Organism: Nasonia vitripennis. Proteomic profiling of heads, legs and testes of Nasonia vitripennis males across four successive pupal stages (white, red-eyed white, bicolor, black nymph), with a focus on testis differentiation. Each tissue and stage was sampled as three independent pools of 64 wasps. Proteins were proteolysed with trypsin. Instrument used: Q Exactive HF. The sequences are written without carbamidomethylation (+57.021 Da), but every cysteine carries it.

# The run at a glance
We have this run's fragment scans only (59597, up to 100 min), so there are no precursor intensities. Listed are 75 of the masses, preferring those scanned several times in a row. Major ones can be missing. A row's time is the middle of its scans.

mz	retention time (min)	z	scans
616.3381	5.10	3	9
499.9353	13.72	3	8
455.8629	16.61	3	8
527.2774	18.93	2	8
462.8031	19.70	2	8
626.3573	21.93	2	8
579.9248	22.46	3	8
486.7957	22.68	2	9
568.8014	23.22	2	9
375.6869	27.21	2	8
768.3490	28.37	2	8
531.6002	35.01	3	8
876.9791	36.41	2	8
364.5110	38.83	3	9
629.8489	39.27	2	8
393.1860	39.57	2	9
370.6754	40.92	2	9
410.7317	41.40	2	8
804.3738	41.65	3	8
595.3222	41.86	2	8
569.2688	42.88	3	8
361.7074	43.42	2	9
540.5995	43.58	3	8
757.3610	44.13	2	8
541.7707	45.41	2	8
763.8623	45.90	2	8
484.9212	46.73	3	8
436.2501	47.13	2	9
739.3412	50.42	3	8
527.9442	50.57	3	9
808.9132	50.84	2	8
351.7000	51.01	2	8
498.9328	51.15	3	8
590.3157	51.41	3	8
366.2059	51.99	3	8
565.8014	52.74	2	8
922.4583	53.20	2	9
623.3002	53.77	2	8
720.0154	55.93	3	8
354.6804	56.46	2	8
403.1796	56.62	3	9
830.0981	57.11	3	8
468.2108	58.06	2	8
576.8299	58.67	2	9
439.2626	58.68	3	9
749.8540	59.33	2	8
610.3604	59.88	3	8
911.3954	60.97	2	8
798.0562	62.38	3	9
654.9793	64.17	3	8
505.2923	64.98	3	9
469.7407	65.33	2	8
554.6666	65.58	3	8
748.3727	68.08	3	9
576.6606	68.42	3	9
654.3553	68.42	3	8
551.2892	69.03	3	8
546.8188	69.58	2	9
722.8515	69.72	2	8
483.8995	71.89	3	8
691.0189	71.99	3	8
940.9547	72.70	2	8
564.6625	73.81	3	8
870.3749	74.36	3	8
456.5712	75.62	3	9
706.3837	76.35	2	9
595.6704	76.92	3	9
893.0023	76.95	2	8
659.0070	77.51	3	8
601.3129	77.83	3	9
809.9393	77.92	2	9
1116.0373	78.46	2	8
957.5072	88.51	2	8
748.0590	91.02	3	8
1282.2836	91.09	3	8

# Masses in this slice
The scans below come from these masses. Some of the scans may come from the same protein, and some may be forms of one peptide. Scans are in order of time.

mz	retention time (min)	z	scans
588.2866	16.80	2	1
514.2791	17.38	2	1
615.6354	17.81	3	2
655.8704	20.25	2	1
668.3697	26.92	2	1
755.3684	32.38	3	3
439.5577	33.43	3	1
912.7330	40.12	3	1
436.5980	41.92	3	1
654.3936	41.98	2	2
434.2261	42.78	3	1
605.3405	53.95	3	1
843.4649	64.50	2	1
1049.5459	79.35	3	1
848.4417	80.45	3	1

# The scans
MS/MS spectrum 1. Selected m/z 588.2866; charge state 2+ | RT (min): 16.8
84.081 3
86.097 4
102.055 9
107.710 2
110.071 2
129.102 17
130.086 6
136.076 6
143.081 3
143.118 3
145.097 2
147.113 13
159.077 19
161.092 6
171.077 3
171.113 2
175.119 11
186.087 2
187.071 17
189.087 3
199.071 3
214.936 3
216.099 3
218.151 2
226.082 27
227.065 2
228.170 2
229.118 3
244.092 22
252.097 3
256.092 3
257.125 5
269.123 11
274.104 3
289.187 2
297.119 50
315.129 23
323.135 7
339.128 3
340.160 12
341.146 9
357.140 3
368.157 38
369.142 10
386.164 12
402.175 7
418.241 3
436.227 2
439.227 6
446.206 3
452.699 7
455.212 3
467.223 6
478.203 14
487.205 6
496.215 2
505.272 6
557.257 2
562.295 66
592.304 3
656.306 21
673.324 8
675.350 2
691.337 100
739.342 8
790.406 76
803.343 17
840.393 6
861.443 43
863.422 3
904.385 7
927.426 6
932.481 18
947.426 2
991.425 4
Interpretation: ENAAVEGSSGVR
Conf.: 99%
Also possible: none in contention
Matched peaks: 102.055 a1; 143.081 internal-AA; 143.118 internal-AV-CO; 171.113 internal-AV; 175.119 y1; 186.087 internal-NA; 216.099 a2; 226.082 b2-H2O; 227.065 b2-NH3; 229.118 internal-VE; 244.092 b2; 257.125 internal-NAA; 297.119 b3-H2O; 315.129 b3; 368.157 b4-H2O; 369.142 b4-NH3; 386.164 b4; 418.241 y4; 467.223 b5-H2O; 505.272 y5; 562.295 y6; 673.324 y7-H2O; 691.337 y7; 790.406 y8; 861.443 y9; 932.481 y10
Probable co-eluting peptide: DASTM[Oxidation]GYM[Oxidation]AAK (2+), giving 147.113 y1; 187.071 b2; 218.151 y2; 274.104 b3; 289.187 y3; 656.306 y6; 803.343 y7; 904.385 y8; 991.425 y9

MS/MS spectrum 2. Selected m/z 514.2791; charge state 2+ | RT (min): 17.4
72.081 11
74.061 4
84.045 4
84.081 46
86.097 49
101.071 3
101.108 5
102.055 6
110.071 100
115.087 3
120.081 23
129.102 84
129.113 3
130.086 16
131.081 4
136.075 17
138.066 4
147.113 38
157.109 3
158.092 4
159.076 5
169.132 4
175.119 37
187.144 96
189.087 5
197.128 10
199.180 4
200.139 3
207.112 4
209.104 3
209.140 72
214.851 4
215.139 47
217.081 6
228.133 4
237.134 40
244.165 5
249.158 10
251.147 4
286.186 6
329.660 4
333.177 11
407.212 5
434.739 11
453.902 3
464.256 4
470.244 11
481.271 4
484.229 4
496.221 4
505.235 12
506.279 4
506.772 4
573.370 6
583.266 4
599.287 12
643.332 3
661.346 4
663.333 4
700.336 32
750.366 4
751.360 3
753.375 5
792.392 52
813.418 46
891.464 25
Interpretation: TILTEGHTR
Conf.: 99%
Also possible: none in contention
Matched peaks: 74.061 a1; 84.045 Imm-E-H2O; 86.097 Imm-L/I; 102.055 Imm-E; 110.071 Imm-H; 129.113 Imm-R; 157.109 y1-H2O; 158.092 y1-NH3; 175.119 y1; 187.144 a2; 197.128 b2-H2O; 215.139 b2; 407.212 y7(2+); 470.244 y4; 599.287 y5; 700.336 y6; 813.418 y7
Probable co-eluting peptide: HVMTNLGEK (2+), giving 147.113 y1; 237.134 b2; 333.177 y3; 583.266 b5; 661.346 y6; 792.392 y7

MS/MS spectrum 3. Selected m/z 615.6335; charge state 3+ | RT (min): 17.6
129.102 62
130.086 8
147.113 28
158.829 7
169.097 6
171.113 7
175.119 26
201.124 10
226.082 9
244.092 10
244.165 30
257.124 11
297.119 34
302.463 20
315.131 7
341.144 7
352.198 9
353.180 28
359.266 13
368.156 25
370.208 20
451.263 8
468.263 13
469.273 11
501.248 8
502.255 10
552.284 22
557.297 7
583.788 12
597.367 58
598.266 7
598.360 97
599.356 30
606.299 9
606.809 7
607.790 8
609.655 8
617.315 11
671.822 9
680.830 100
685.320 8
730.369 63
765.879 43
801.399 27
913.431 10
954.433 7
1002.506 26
Compared with scan 1, the neutral mass is about 669.32 Da heavier. The peaks in common include that scan's b2, b3 and y1.
Interpretation: ENAAVEGSSGVREGAQQR
Conf.: 90%
Also possible: none in contention
Matched peaks: 175.119 y1; 226.082 b2-H2O; 244.092 b2; 257.124 internal-NAA; 297.119 b3-H2O; 315.131 b3; 368.156 b4-H2O; 607.790 y12-NH3(2+); 671.822 y13-H2O(2+); 680.830 y13(2+); 730.369 y14(2+); 765.879 y15(2+); 801.399 y16(2+)

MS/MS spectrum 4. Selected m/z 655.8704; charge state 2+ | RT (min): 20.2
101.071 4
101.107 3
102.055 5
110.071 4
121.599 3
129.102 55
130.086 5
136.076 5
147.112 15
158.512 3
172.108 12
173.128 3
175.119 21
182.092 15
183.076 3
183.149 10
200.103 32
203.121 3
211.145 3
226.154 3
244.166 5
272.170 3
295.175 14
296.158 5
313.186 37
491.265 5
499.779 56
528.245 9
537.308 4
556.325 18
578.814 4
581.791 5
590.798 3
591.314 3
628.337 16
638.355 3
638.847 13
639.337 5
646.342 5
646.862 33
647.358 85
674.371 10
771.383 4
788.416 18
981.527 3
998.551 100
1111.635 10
Interpretation: QALPINHAYKR
Conf.: 99%
Also possible: none in contention
Matched peaks: 101.071 a1; 101.107 Imm-K; 110.071 Imm-H; 136.076 Imm-Y; 172.108 a2; 175.119 y1; 182.092 b2-H2O; 183.076 b2-NH3; 183.149 internal-LP-CO; 200.103 b2; 211.145 internal-LP; 295.175 b3-H2O; 296.158 b3-NH3; 313.186 b3; 491.265 y8-NH3(2+); 499.779 y8(2+); 537.308 y4; 556.325 y9(2+); 646.862 prec-H2O(2+); 647.358 prec-NH3(2+); 674.371 y5; 771.383 y6-NH3; 788.416 y6; 981.527 y8-NH3; 998.551 y8; 1111.635 y9

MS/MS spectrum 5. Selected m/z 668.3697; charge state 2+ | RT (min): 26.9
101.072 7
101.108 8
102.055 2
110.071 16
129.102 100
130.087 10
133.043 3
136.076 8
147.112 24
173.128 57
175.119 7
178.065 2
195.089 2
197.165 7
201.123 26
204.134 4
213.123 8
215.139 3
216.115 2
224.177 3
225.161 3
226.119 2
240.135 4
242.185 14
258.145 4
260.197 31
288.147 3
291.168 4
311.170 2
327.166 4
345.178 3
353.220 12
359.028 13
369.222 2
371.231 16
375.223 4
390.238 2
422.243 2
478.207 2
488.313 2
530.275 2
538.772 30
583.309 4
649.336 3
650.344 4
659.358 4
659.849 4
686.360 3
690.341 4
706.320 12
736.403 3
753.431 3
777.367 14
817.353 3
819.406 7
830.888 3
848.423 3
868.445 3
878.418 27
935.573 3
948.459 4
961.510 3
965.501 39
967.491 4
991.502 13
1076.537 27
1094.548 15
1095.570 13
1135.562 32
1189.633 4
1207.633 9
Interpretation: KLEPDQHLDIK
Conf.: 99%
Also possible: none in contention
Matched peaks: 101.072 Imm-Q; 101.108 a1; 102.055 Imm-E; 110.071 Imm-H; 129.102 y1-H2O; 130.087 y1-NH3; 147.112 y1; 224.177 b2-H2O; 225.161 b2-NH3; 242.185 b2; 260.197 y2; 353.220 b3-H2O; 371.231 b3; 375.223 y3; 478.207 internal-PDQH; 488.313 y4; 538.772 b9(2+); 583.309 b5; 659.358 prec-H2O(2+); 659.849 prec-NH3(2+); 706.320 internal-PDQHLD; 736.403 y6-NH3; 753.431 y6; 848.423 b7; 868.445 y7; 961.510 b8; 965.501 y8; 1076.537 b9; 1094.548 y9; 1189.633 b10; 1207.633 y10

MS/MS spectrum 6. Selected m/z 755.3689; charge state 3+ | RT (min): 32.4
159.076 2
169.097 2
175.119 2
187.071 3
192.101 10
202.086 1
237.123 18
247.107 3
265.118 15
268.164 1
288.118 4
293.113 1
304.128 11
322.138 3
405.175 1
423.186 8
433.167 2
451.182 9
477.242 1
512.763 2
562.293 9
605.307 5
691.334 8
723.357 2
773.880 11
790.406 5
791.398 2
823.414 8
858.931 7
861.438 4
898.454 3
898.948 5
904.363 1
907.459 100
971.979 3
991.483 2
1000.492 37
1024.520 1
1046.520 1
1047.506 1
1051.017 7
Compared with scan 1, this peptide measures about 1088.53 Da heavier. Recurring here: scan 1's y1, y6, y7, y8 and y9.
Interpretation: YTGEPAVTNRENAAVEGSSGVR
Conf.: 99%
Also possible: none in contention
Matched peaks: 159.076 internal-TG; 169.097 internal-PA; 175.119 y1; 187.071 internal-GE; 237.123 a2; 247.107 b2-H2O; 265.118 b2; 268.164 internal-PAV; 288.118 internal-TGE; 304.128 b3-H2O; 322.138 b3; 423.186 a4; 433.167 b4-H2O; 451.182 b4; 562.293 y6; 691.334 y7; 723.357 y14(2+); 773.880 y15(2+); 790.406 y8; 823.414 y16(2+); 858.931 y17(2+); 861.438 y9; 898.454 y18-H2O(2+); 898.948 y18-NH3(2+); 907.459 y18(2+); 971.979 y19(2+); 991.483 y20-H2O(2+); 1000.492 y20(2+); 1046.520 y11; 1051.017 y21(2+)

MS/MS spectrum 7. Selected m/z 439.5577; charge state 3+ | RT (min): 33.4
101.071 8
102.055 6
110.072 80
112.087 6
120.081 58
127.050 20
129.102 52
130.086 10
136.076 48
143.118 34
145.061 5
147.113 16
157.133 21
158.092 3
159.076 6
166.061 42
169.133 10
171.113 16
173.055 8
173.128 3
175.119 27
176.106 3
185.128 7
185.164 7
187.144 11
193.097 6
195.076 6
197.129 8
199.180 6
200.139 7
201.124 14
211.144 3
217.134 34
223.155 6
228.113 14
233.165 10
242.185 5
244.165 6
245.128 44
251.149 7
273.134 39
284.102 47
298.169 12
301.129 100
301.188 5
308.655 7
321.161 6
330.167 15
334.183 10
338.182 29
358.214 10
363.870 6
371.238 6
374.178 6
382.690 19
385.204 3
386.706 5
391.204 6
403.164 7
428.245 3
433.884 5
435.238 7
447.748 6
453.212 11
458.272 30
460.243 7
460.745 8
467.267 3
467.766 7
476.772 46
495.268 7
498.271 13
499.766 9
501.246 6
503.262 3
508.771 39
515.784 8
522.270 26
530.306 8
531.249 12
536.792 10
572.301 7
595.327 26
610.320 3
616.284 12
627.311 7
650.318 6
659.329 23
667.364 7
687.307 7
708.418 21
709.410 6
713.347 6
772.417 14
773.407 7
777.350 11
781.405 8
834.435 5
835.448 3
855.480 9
Interpretation: YHPFLHSLM[Oxidation]R
Conf.: 99%
Also possible: none in contention
Matched peaks: 110.072 Imm-H; 112.087 Imm-R-NH3; 120.081 Imm-F; 136.076 Imm-Y; 158.092 y1-NH3; 175.119 y1; 298.169 y5-CH4SO(2+); 301.129 b2; 321.161 y5-H2O(2+); 330.167 y5(2+); 338.182 internal-LHS; 358.214 internal-PFL; 371.238 y3-CH4SO; 385.204 y9(3+); 386.706 y6(2+); 428.245 y7-CH4SO(2+); 433.884 prec-NH3(3+); 435.238 y3; 458.272 y4-CH4SO; 460.243 y7(2+); 460.745 y7(2+)+i; 476.772 y8-CH4SO(2+); 495.268 internal-HPFL; 499.766 y8-H2O(2+); 508.771 y8(2+); 522.270 y4; 595.327 y5-CH4SO; 659.329 y5; 708.418 y6-CH4SO; 772.417 y6; 855.480 y7-CH4SO

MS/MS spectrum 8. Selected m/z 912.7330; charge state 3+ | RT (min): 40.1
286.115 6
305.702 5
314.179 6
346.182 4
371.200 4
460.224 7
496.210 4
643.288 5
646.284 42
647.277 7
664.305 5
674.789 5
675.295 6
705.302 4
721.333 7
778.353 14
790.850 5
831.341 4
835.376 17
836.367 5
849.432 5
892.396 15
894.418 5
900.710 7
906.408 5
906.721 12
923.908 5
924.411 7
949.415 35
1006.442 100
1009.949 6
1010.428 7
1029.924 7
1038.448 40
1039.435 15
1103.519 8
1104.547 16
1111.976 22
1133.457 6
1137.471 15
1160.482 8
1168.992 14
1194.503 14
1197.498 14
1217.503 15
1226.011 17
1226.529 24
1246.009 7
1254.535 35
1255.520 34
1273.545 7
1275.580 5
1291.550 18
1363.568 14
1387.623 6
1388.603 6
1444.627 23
Interpretation: unknown
Several fragments fit a peptide of similar m/z: GGIGGGNFGGDRGGNGGGPGMGGGGGGGFNGNR (3+), giving 346.182 y3; 460.224 y4; 721.333 y7; 835.376 y9; 892.396 y10; 1006.442 y12; 1194.503 y14; 1444.627 b18

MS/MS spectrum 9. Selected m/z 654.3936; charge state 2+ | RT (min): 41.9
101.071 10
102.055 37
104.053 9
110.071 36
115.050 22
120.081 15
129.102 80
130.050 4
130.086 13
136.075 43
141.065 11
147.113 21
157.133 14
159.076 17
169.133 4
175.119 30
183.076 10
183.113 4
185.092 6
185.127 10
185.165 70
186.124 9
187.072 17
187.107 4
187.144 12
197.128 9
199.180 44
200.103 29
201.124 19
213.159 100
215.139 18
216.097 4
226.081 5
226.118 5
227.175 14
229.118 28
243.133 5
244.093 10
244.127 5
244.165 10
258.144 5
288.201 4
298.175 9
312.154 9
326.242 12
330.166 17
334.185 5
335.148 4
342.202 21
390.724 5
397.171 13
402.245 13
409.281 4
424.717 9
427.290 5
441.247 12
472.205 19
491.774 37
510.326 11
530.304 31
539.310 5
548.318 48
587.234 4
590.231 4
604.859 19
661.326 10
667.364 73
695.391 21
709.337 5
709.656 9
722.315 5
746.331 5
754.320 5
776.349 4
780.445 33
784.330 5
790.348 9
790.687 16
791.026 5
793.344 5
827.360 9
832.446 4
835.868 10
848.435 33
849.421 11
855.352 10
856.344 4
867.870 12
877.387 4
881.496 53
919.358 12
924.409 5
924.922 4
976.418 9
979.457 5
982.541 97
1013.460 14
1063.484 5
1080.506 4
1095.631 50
Interpretation: VLITTLHQNLR
Conf.: 99%
Also possible: none in contention
Matched peaks: 101.071 Imm-Q; 110.071 Imm-H; 175.119 y1; 185.165 a2; 187.144 internal-IT-CO; 197.128 internal-IT-H2O; 199.180 internal-LI-CO; 213.159 b2; 215.139 internal-IT; 227.175 internal-LI; 288.201 y2; 326.242 b3; 334.185 y5(2+); 390.724 y6(2+); 402.245 y3; 409.281 b4-H2O; 427.290 b4; 441.247 y7(2+); 491.774 y8(2+); 510.326 b5-H2O; 530.304 y4; 539.310 y9-H2O(2+); 548.318 y9(2+); 604.859 y10(2+); 667.364 y5; 780.445 y6; 881.496 y7; 982.541 y8; 1095.631 y9

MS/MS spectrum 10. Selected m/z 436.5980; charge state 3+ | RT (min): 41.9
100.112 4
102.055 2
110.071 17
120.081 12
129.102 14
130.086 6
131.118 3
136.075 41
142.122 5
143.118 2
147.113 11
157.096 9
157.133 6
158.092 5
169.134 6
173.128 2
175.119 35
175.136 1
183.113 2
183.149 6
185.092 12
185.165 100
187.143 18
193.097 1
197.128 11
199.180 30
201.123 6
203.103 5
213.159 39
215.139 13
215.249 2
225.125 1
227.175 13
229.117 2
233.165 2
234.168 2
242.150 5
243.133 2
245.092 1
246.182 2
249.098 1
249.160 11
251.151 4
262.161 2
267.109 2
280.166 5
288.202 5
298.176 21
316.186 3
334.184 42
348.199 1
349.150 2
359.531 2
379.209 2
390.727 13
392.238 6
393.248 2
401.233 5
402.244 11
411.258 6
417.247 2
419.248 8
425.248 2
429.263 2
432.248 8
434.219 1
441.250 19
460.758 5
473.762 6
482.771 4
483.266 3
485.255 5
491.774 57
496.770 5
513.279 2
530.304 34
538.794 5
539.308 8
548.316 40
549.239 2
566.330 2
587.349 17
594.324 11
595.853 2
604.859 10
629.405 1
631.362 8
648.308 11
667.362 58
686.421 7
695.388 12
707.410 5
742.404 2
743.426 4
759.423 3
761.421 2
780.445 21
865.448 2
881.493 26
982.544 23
Same neutral mass as scan 9, in a different charge state and at about the same time. The peaks in common include scan 9's y6, y6(2+), y7, y7(2+), y8, y8(2+), y9(2+) and y10(2+).
Interpretation: VLITTLHQNLR
Conf.: 99%
Also possible: none in contention
Matched peaks: 110.071 Imm-H; 158.092 y1-NH3; 175.119 y1; 185.092 internal-TT-H2O; 185.165 a2; 187.143 internal-IT-CO; 197.128 internal-IT-H2O; 199.180 internal-LI-CO; 203.103 internal-TT; 213.159 b2; 215.139 internal-IT; 227.175 internal-LI; 251.151 internal-LH; 288.202 y2; 298.176 internal-ITT-H2O; 316.186 internal-ITT; 334.184 y5(2+); 379.209 internal-LHQ; 390.727 y6(2+); 402.244 y3; 432.248 y7-H2O(2+); 441.250 y7(2+); 482.771 y8-H2O(2+); 483.266 y8-NH3(2+); 491.774 y8(2+); 513.279 y4-NH3; 530.304 y4; 539.308 y9-H2O(2+); 548.316 y9(2+); 595.853 y10-H2O(2+); 604.859 y10(2+); 667.362 y5; 780.445 y6; 881.493 y7; 982.544 y8

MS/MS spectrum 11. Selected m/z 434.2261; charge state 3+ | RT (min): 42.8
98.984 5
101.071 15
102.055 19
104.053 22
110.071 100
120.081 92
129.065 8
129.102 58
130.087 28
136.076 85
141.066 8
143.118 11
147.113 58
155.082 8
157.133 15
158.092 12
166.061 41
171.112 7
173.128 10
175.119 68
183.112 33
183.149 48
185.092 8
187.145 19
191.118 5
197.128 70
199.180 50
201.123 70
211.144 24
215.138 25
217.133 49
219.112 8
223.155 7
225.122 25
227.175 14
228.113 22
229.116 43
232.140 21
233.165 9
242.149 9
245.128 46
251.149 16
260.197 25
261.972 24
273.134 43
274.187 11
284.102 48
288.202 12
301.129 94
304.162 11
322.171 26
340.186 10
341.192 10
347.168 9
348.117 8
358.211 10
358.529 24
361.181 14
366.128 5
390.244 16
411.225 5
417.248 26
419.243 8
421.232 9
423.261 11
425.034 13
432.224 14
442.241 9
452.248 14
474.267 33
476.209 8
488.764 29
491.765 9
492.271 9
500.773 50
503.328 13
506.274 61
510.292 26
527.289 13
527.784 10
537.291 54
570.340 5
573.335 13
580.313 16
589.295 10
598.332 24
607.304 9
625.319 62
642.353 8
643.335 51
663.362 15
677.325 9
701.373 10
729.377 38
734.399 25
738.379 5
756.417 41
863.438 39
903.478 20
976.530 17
Compared with scan 7, the neutral mass is about 15.99 Da lighter. Recurring here: scan 7's b2 and y1. Moved by the same mass, divided by the ion's charge: scan 7's y3 to 419.243, y4 to 506.274, y5 to 643.335, y5(2+) to 322.171, y6 to 756.417.
Interpretation: YHPFLHSLMR
Conf.: 99%
Also possible: none in contention
Matched peaks: 104.053 Imm-M; 110.071 Imm-H; 120.081 Imm-F; 136.076 Imm-Y; 158.092 y1-NH3; 175.119 y1; 245.128 y4-NH3(2+); 301.129 b2; 322.171 y5(2+); 358.211 internal-PFL; 419.243 y3; 452.248 y7(2+); 491.765 y8-H2O(2+); 492.271 y8-H2O(2+)+i; 500.773 y8(2+); 506.274 y4; 625.319 y5-H2O; 643.335 y5; 756.417 y6; 903.478 y7
Probable co-eluting peptide: LDPLEACISRK (3+), giving 147.113 y1; 229.116 b2; 390.244 y3; 503.328 y4; 663.362 y5; 734.399 y6; 863.438 y7; 976.530 y8

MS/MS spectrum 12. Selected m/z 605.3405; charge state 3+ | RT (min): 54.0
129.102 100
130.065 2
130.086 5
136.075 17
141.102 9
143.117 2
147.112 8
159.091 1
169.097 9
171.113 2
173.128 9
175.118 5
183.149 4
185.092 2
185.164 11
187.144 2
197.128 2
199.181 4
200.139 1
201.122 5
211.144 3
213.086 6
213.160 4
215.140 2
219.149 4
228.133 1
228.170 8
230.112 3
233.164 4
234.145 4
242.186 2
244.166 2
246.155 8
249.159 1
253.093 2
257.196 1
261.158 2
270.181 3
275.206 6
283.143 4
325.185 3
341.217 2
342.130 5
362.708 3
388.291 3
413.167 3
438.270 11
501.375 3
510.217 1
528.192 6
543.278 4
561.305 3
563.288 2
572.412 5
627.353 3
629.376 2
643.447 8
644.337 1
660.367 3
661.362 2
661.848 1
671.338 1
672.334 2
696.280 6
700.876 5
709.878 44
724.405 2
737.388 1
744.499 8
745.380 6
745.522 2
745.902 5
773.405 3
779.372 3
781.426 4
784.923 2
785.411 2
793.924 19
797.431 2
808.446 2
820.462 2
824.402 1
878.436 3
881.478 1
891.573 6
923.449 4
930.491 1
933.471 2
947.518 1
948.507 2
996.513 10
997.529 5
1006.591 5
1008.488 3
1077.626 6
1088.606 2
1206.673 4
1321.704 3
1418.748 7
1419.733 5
Interpretation: VKPAPDEADFTAALLKK
Conf.: 99%
Also possible: none in contention
Matched peaks: 129.102 y1-H2O; 130.086 y1-NH3; 147.112 y1; 211.144 b2-NH3; 228.170 b2; 257.196 y2-H2O; 275.206 y2; 342.130 internal-PDE; 388.291 y3; 413.167 internal-APDE; 501.375 y4; 510.217 internal-PAPDE; 528.192 internal-PDEAD; 572.412 y5; 643.447 y6; 661.362 y12(2+); 700.876 y13-H2O(2+); 709.878 y13(2+); 737.388 b7; 744.499 y7; 784.923 y15-H2O(2+); 785.411 y15-NH3(2+); 793.924 y15(2+); 891.573 y8; 923.449 b9; 1006.591 y9; 1077.626 y10; 1206.673 y11; 1321.704 y12; 1418.748 y13

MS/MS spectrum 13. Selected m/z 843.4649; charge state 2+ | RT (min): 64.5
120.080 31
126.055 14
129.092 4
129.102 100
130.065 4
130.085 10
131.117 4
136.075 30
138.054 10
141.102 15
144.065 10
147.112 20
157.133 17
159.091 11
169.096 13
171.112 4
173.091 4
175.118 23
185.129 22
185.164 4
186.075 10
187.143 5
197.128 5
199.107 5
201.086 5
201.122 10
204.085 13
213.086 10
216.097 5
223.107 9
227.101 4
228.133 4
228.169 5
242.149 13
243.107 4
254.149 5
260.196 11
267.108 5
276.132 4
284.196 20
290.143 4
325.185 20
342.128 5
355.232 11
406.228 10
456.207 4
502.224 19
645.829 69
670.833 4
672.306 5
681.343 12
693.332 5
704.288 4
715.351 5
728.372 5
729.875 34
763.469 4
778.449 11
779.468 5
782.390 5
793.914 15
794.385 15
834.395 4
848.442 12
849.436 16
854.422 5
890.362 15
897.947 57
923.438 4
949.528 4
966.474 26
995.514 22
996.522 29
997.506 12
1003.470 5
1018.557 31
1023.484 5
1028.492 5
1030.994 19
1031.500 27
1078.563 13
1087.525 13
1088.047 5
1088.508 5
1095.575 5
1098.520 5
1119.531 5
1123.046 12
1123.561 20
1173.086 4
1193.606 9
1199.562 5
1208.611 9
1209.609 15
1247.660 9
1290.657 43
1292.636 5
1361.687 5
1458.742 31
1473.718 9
Compared with scan 12, this peptide measures about 128.08 Da lighter. The peaks in common include scan 12's b2, b9 and y1. Shifted by that mass, divided by the ion's charge: scan 12's y10 to 949.528 (y9 here), y12 to 1193.606 (y11 here), y13 to 1290.657 (y12 here), y13(2+) to 645.829 (y12(2+) here), y15(2+) to 729.875 (y14(2+) here).
Interpretation: VKPAPDEADFTAALLK
Conf.: 90%
Also possible: none in contention
Matched peaks: 120.080 Imm-F; 129.102 y1-H2O; 130.085 y1-NH3; 147.112 y1; 228.169 b2; 260.196 y2; 342.128 internal-PDE; 645.829 y12(2+); 681.343 y13(2+); 729.875 y14(2+); 763.469 y7; 793.914 y15(2+); 923.438 b9; 949.528 y9; 1078.563 y10; 1193.606 y11; 1290.657 y12; 1361.687 y13; 1458.742 y14

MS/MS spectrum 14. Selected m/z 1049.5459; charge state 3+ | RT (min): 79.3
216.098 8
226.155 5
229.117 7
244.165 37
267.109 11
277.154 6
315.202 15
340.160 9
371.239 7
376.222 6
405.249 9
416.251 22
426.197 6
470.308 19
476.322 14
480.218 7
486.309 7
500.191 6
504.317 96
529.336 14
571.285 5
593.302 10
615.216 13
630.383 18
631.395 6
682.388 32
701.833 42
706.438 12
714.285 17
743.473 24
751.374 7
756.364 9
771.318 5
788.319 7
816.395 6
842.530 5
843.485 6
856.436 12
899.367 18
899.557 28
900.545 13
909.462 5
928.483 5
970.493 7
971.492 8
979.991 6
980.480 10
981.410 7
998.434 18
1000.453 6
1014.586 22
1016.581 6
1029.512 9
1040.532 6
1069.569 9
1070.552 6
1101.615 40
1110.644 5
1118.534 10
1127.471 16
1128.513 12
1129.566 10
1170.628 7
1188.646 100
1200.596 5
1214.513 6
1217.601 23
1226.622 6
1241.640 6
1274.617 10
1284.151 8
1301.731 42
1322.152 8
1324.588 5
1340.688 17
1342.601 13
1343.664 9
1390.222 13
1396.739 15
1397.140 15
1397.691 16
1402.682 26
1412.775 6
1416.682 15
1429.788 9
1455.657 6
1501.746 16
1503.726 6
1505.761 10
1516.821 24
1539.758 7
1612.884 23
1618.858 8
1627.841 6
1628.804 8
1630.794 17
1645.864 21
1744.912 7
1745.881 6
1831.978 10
Interpretation: KYLVPNQCDVGQVESQLSSDGVLTITAPK
Conf.: 90%
Also possible: none in contention
Matched peaks: 216.098 internal-SQ; 226.155 y2-H2O; 229.117 internal-VE; 244.165 y2; 277.154 internal-YL; 315.202 y3; 340.160 internal-PNQ; 376.222 internal-YLV; 405.249 b3; 416.251 y4; 476.322 a4; 486.309 b4-H2O; 500.191 internal-PNQC; 504.317 b4; 529.336 y5; 615.216 internal-PNQCD; 630.383 y6; 701.833 b12(2+); 714.285 internal-PNQCDV; 743.473 y7; 751.374 b13(2+); 842.530 y8; 843.485 b7; 899.557 y9; 928.483 y18-NH3(2+); 979.991 b17(2+); 1014.586 y10; 1101.615 y11; 1118.534 b9; 1170.628 y12-H2O; 1188.646 y12; 1217.601 b10; 1274.617 b11; 1301.731 y13; 1322.152 y25(2+); 1402.682 b12; 1412.775 y14-NH3; 1429.788 y14; 1501.746 b13; 1516.821 y15; 1627.841 y16-H2O; 1630.794 b14; 1645.864 y16; 1744.912 y17

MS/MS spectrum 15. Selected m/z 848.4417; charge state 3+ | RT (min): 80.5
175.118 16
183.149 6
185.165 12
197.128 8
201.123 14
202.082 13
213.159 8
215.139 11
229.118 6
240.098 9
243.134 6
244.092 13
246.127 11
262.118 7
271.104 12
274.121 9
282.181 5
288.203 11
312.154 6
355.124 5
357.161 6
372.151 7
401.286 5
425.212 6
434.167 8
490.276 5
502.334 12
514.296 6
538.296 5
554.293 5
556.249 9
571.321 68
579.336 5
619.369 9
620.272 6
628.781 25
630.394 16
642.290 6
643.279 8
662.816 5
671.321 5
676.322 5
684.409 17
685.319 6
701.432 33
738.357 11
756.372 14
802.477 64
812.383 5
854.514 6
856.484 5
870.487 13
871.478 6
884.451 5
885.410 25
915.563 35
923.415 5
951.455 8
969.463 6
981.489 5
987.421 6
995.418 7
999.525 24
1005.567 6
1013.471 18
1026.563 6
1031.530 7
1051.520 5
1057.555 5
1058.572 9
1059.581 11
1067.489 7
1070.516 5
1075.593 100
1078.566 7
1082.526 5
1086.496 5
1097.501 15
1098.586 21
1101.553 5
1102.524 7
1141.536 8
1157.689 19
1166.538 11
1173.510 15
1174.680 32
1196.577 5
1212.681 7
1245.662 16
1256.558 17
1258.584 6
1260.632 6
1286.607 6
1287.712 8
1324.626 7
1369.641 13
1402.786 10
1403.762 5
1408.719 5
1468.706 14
Interpretation: VHTAM[Oxidation]SLEQQDLVCLTAQTLLR
Conf.: 90%
Also possible: none in contention
Matched peaks: 175.118 y1; 185.165 internal-LV-CO; 197.128 internal-LT-H2O; 201.123 internal-SL; 213.159 internal-LV; 215.139 internal-LT; 229.118 internal-DL; 243.134 internal-LE; 244.092 internal-QD; 246.127 internal-CL-CO; 274.121 internal-CL; 288.203 y2; 372.151 internal-QQD; 401.286 y3; 502.334 y4; 538.296 y9(2+); 556.249 b5; 620.272 b11-NH3(2+); 628.781 b11(2+); 630.394 y5; 643.279 b6; 676.322 b12-H2O(2+); 684.409 y6-NH3; 685.319 b12(2+); 701.432 y6; 738.357 b7-H2O; 756.372 b7; 802.477 y7; 885.410 b8; 915.563 y8; 1013.471 b9; 1058.572 y9-NH3; 1059.581 y9-NH3+i; 1075.593 y9; 1141.536 b10; 1256.558 b11; 1369.641 b12; 1402.786 y12; 1468.706 b13
Probable co-eluting peptide: NSSYFVEWIPNNVK (2+), giving 202.082 b2; 571.321 y5; 870.487 y7; 999.525 y8; 1098.586 y9; 1245.662 y10; 1408.719 y11

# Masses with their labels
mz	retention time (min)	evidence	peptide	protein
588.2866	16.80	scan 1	ENAAVEGSSGVR	SHSP domain-containing protein (A0A7M7H0T4)
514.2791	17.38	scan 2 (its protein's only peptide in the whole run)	TILTEGHTR	Probable cytosolic iron-sulfur protein assembly protein Ciao1 (A0A7M7HA95) (rests on one peptide)
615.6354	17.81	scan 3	ENAAVEGSSGVREGAQQR	SHSP domain-containing protein (A0A7M7H0T4)
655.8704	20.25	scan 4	QALPINHAYKR	DZF domain-containing protein (A0A7M7G9T6)
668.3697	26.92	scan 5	KLEPDQHLDIK	DZF domain-containing protein (A0A7M7G9T6)
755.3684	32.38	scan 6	YTGEPAVTNRENAAVEGSSGVR	SHSP domain-containing protein (A0A7M7H0T4)
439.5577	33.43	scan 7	YHPFLHSLM[Oxidation]R	SHSP domain-containing protein (A0A7M7H0T4)
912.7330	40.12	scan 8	no label	-
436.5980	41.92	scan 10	VLITTLHQNLR	DZF domain-containing protein (A0A7M7G9T6)
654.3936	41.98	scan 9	VLITTLHQNLR	DZF domain-containing protein (A0A7M7G9T6)
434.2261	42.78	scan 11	YHPFLHSLMR	SHSP domain-containing protein (A0A7M7H0T4)
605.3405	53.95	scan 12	VKPAPDEADFTAALLKK	DZF domain-containing protein (A0A7M7G9T6)
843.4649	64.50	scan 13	VKPAPDEADFTAALLK	DZF domain-containing protein (A0A7M7G9T6)
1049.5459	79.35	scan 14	KYLVPNQCDVGQVESQLSSDGVLTITAPK	SHSP domain-containing protein (A0A7M7H0T4)
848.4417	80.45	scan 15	VHTAM[Oxidation]SLEQQDLVCLTAQTLLR	DZF domain-containing protein (A0A7M7G9T6)

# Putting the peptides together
- Scans 1, 3, 6, 7, 11 and 14: 5 peptides of SHSP domain-containing protein (100120896, A0A7M7H0T4). These scans cover residues 60-69, 131-159 and 176-203 of its 217 residues.
- Scans 4, 5, 9, 10, 12, 13 and 15: 6 peptides of DZF domain-containing protein (100123746, A0A7M7G9T6). These scans cover residues 47-63, 179-200, 264-274 and 302-323 of its 384 residues.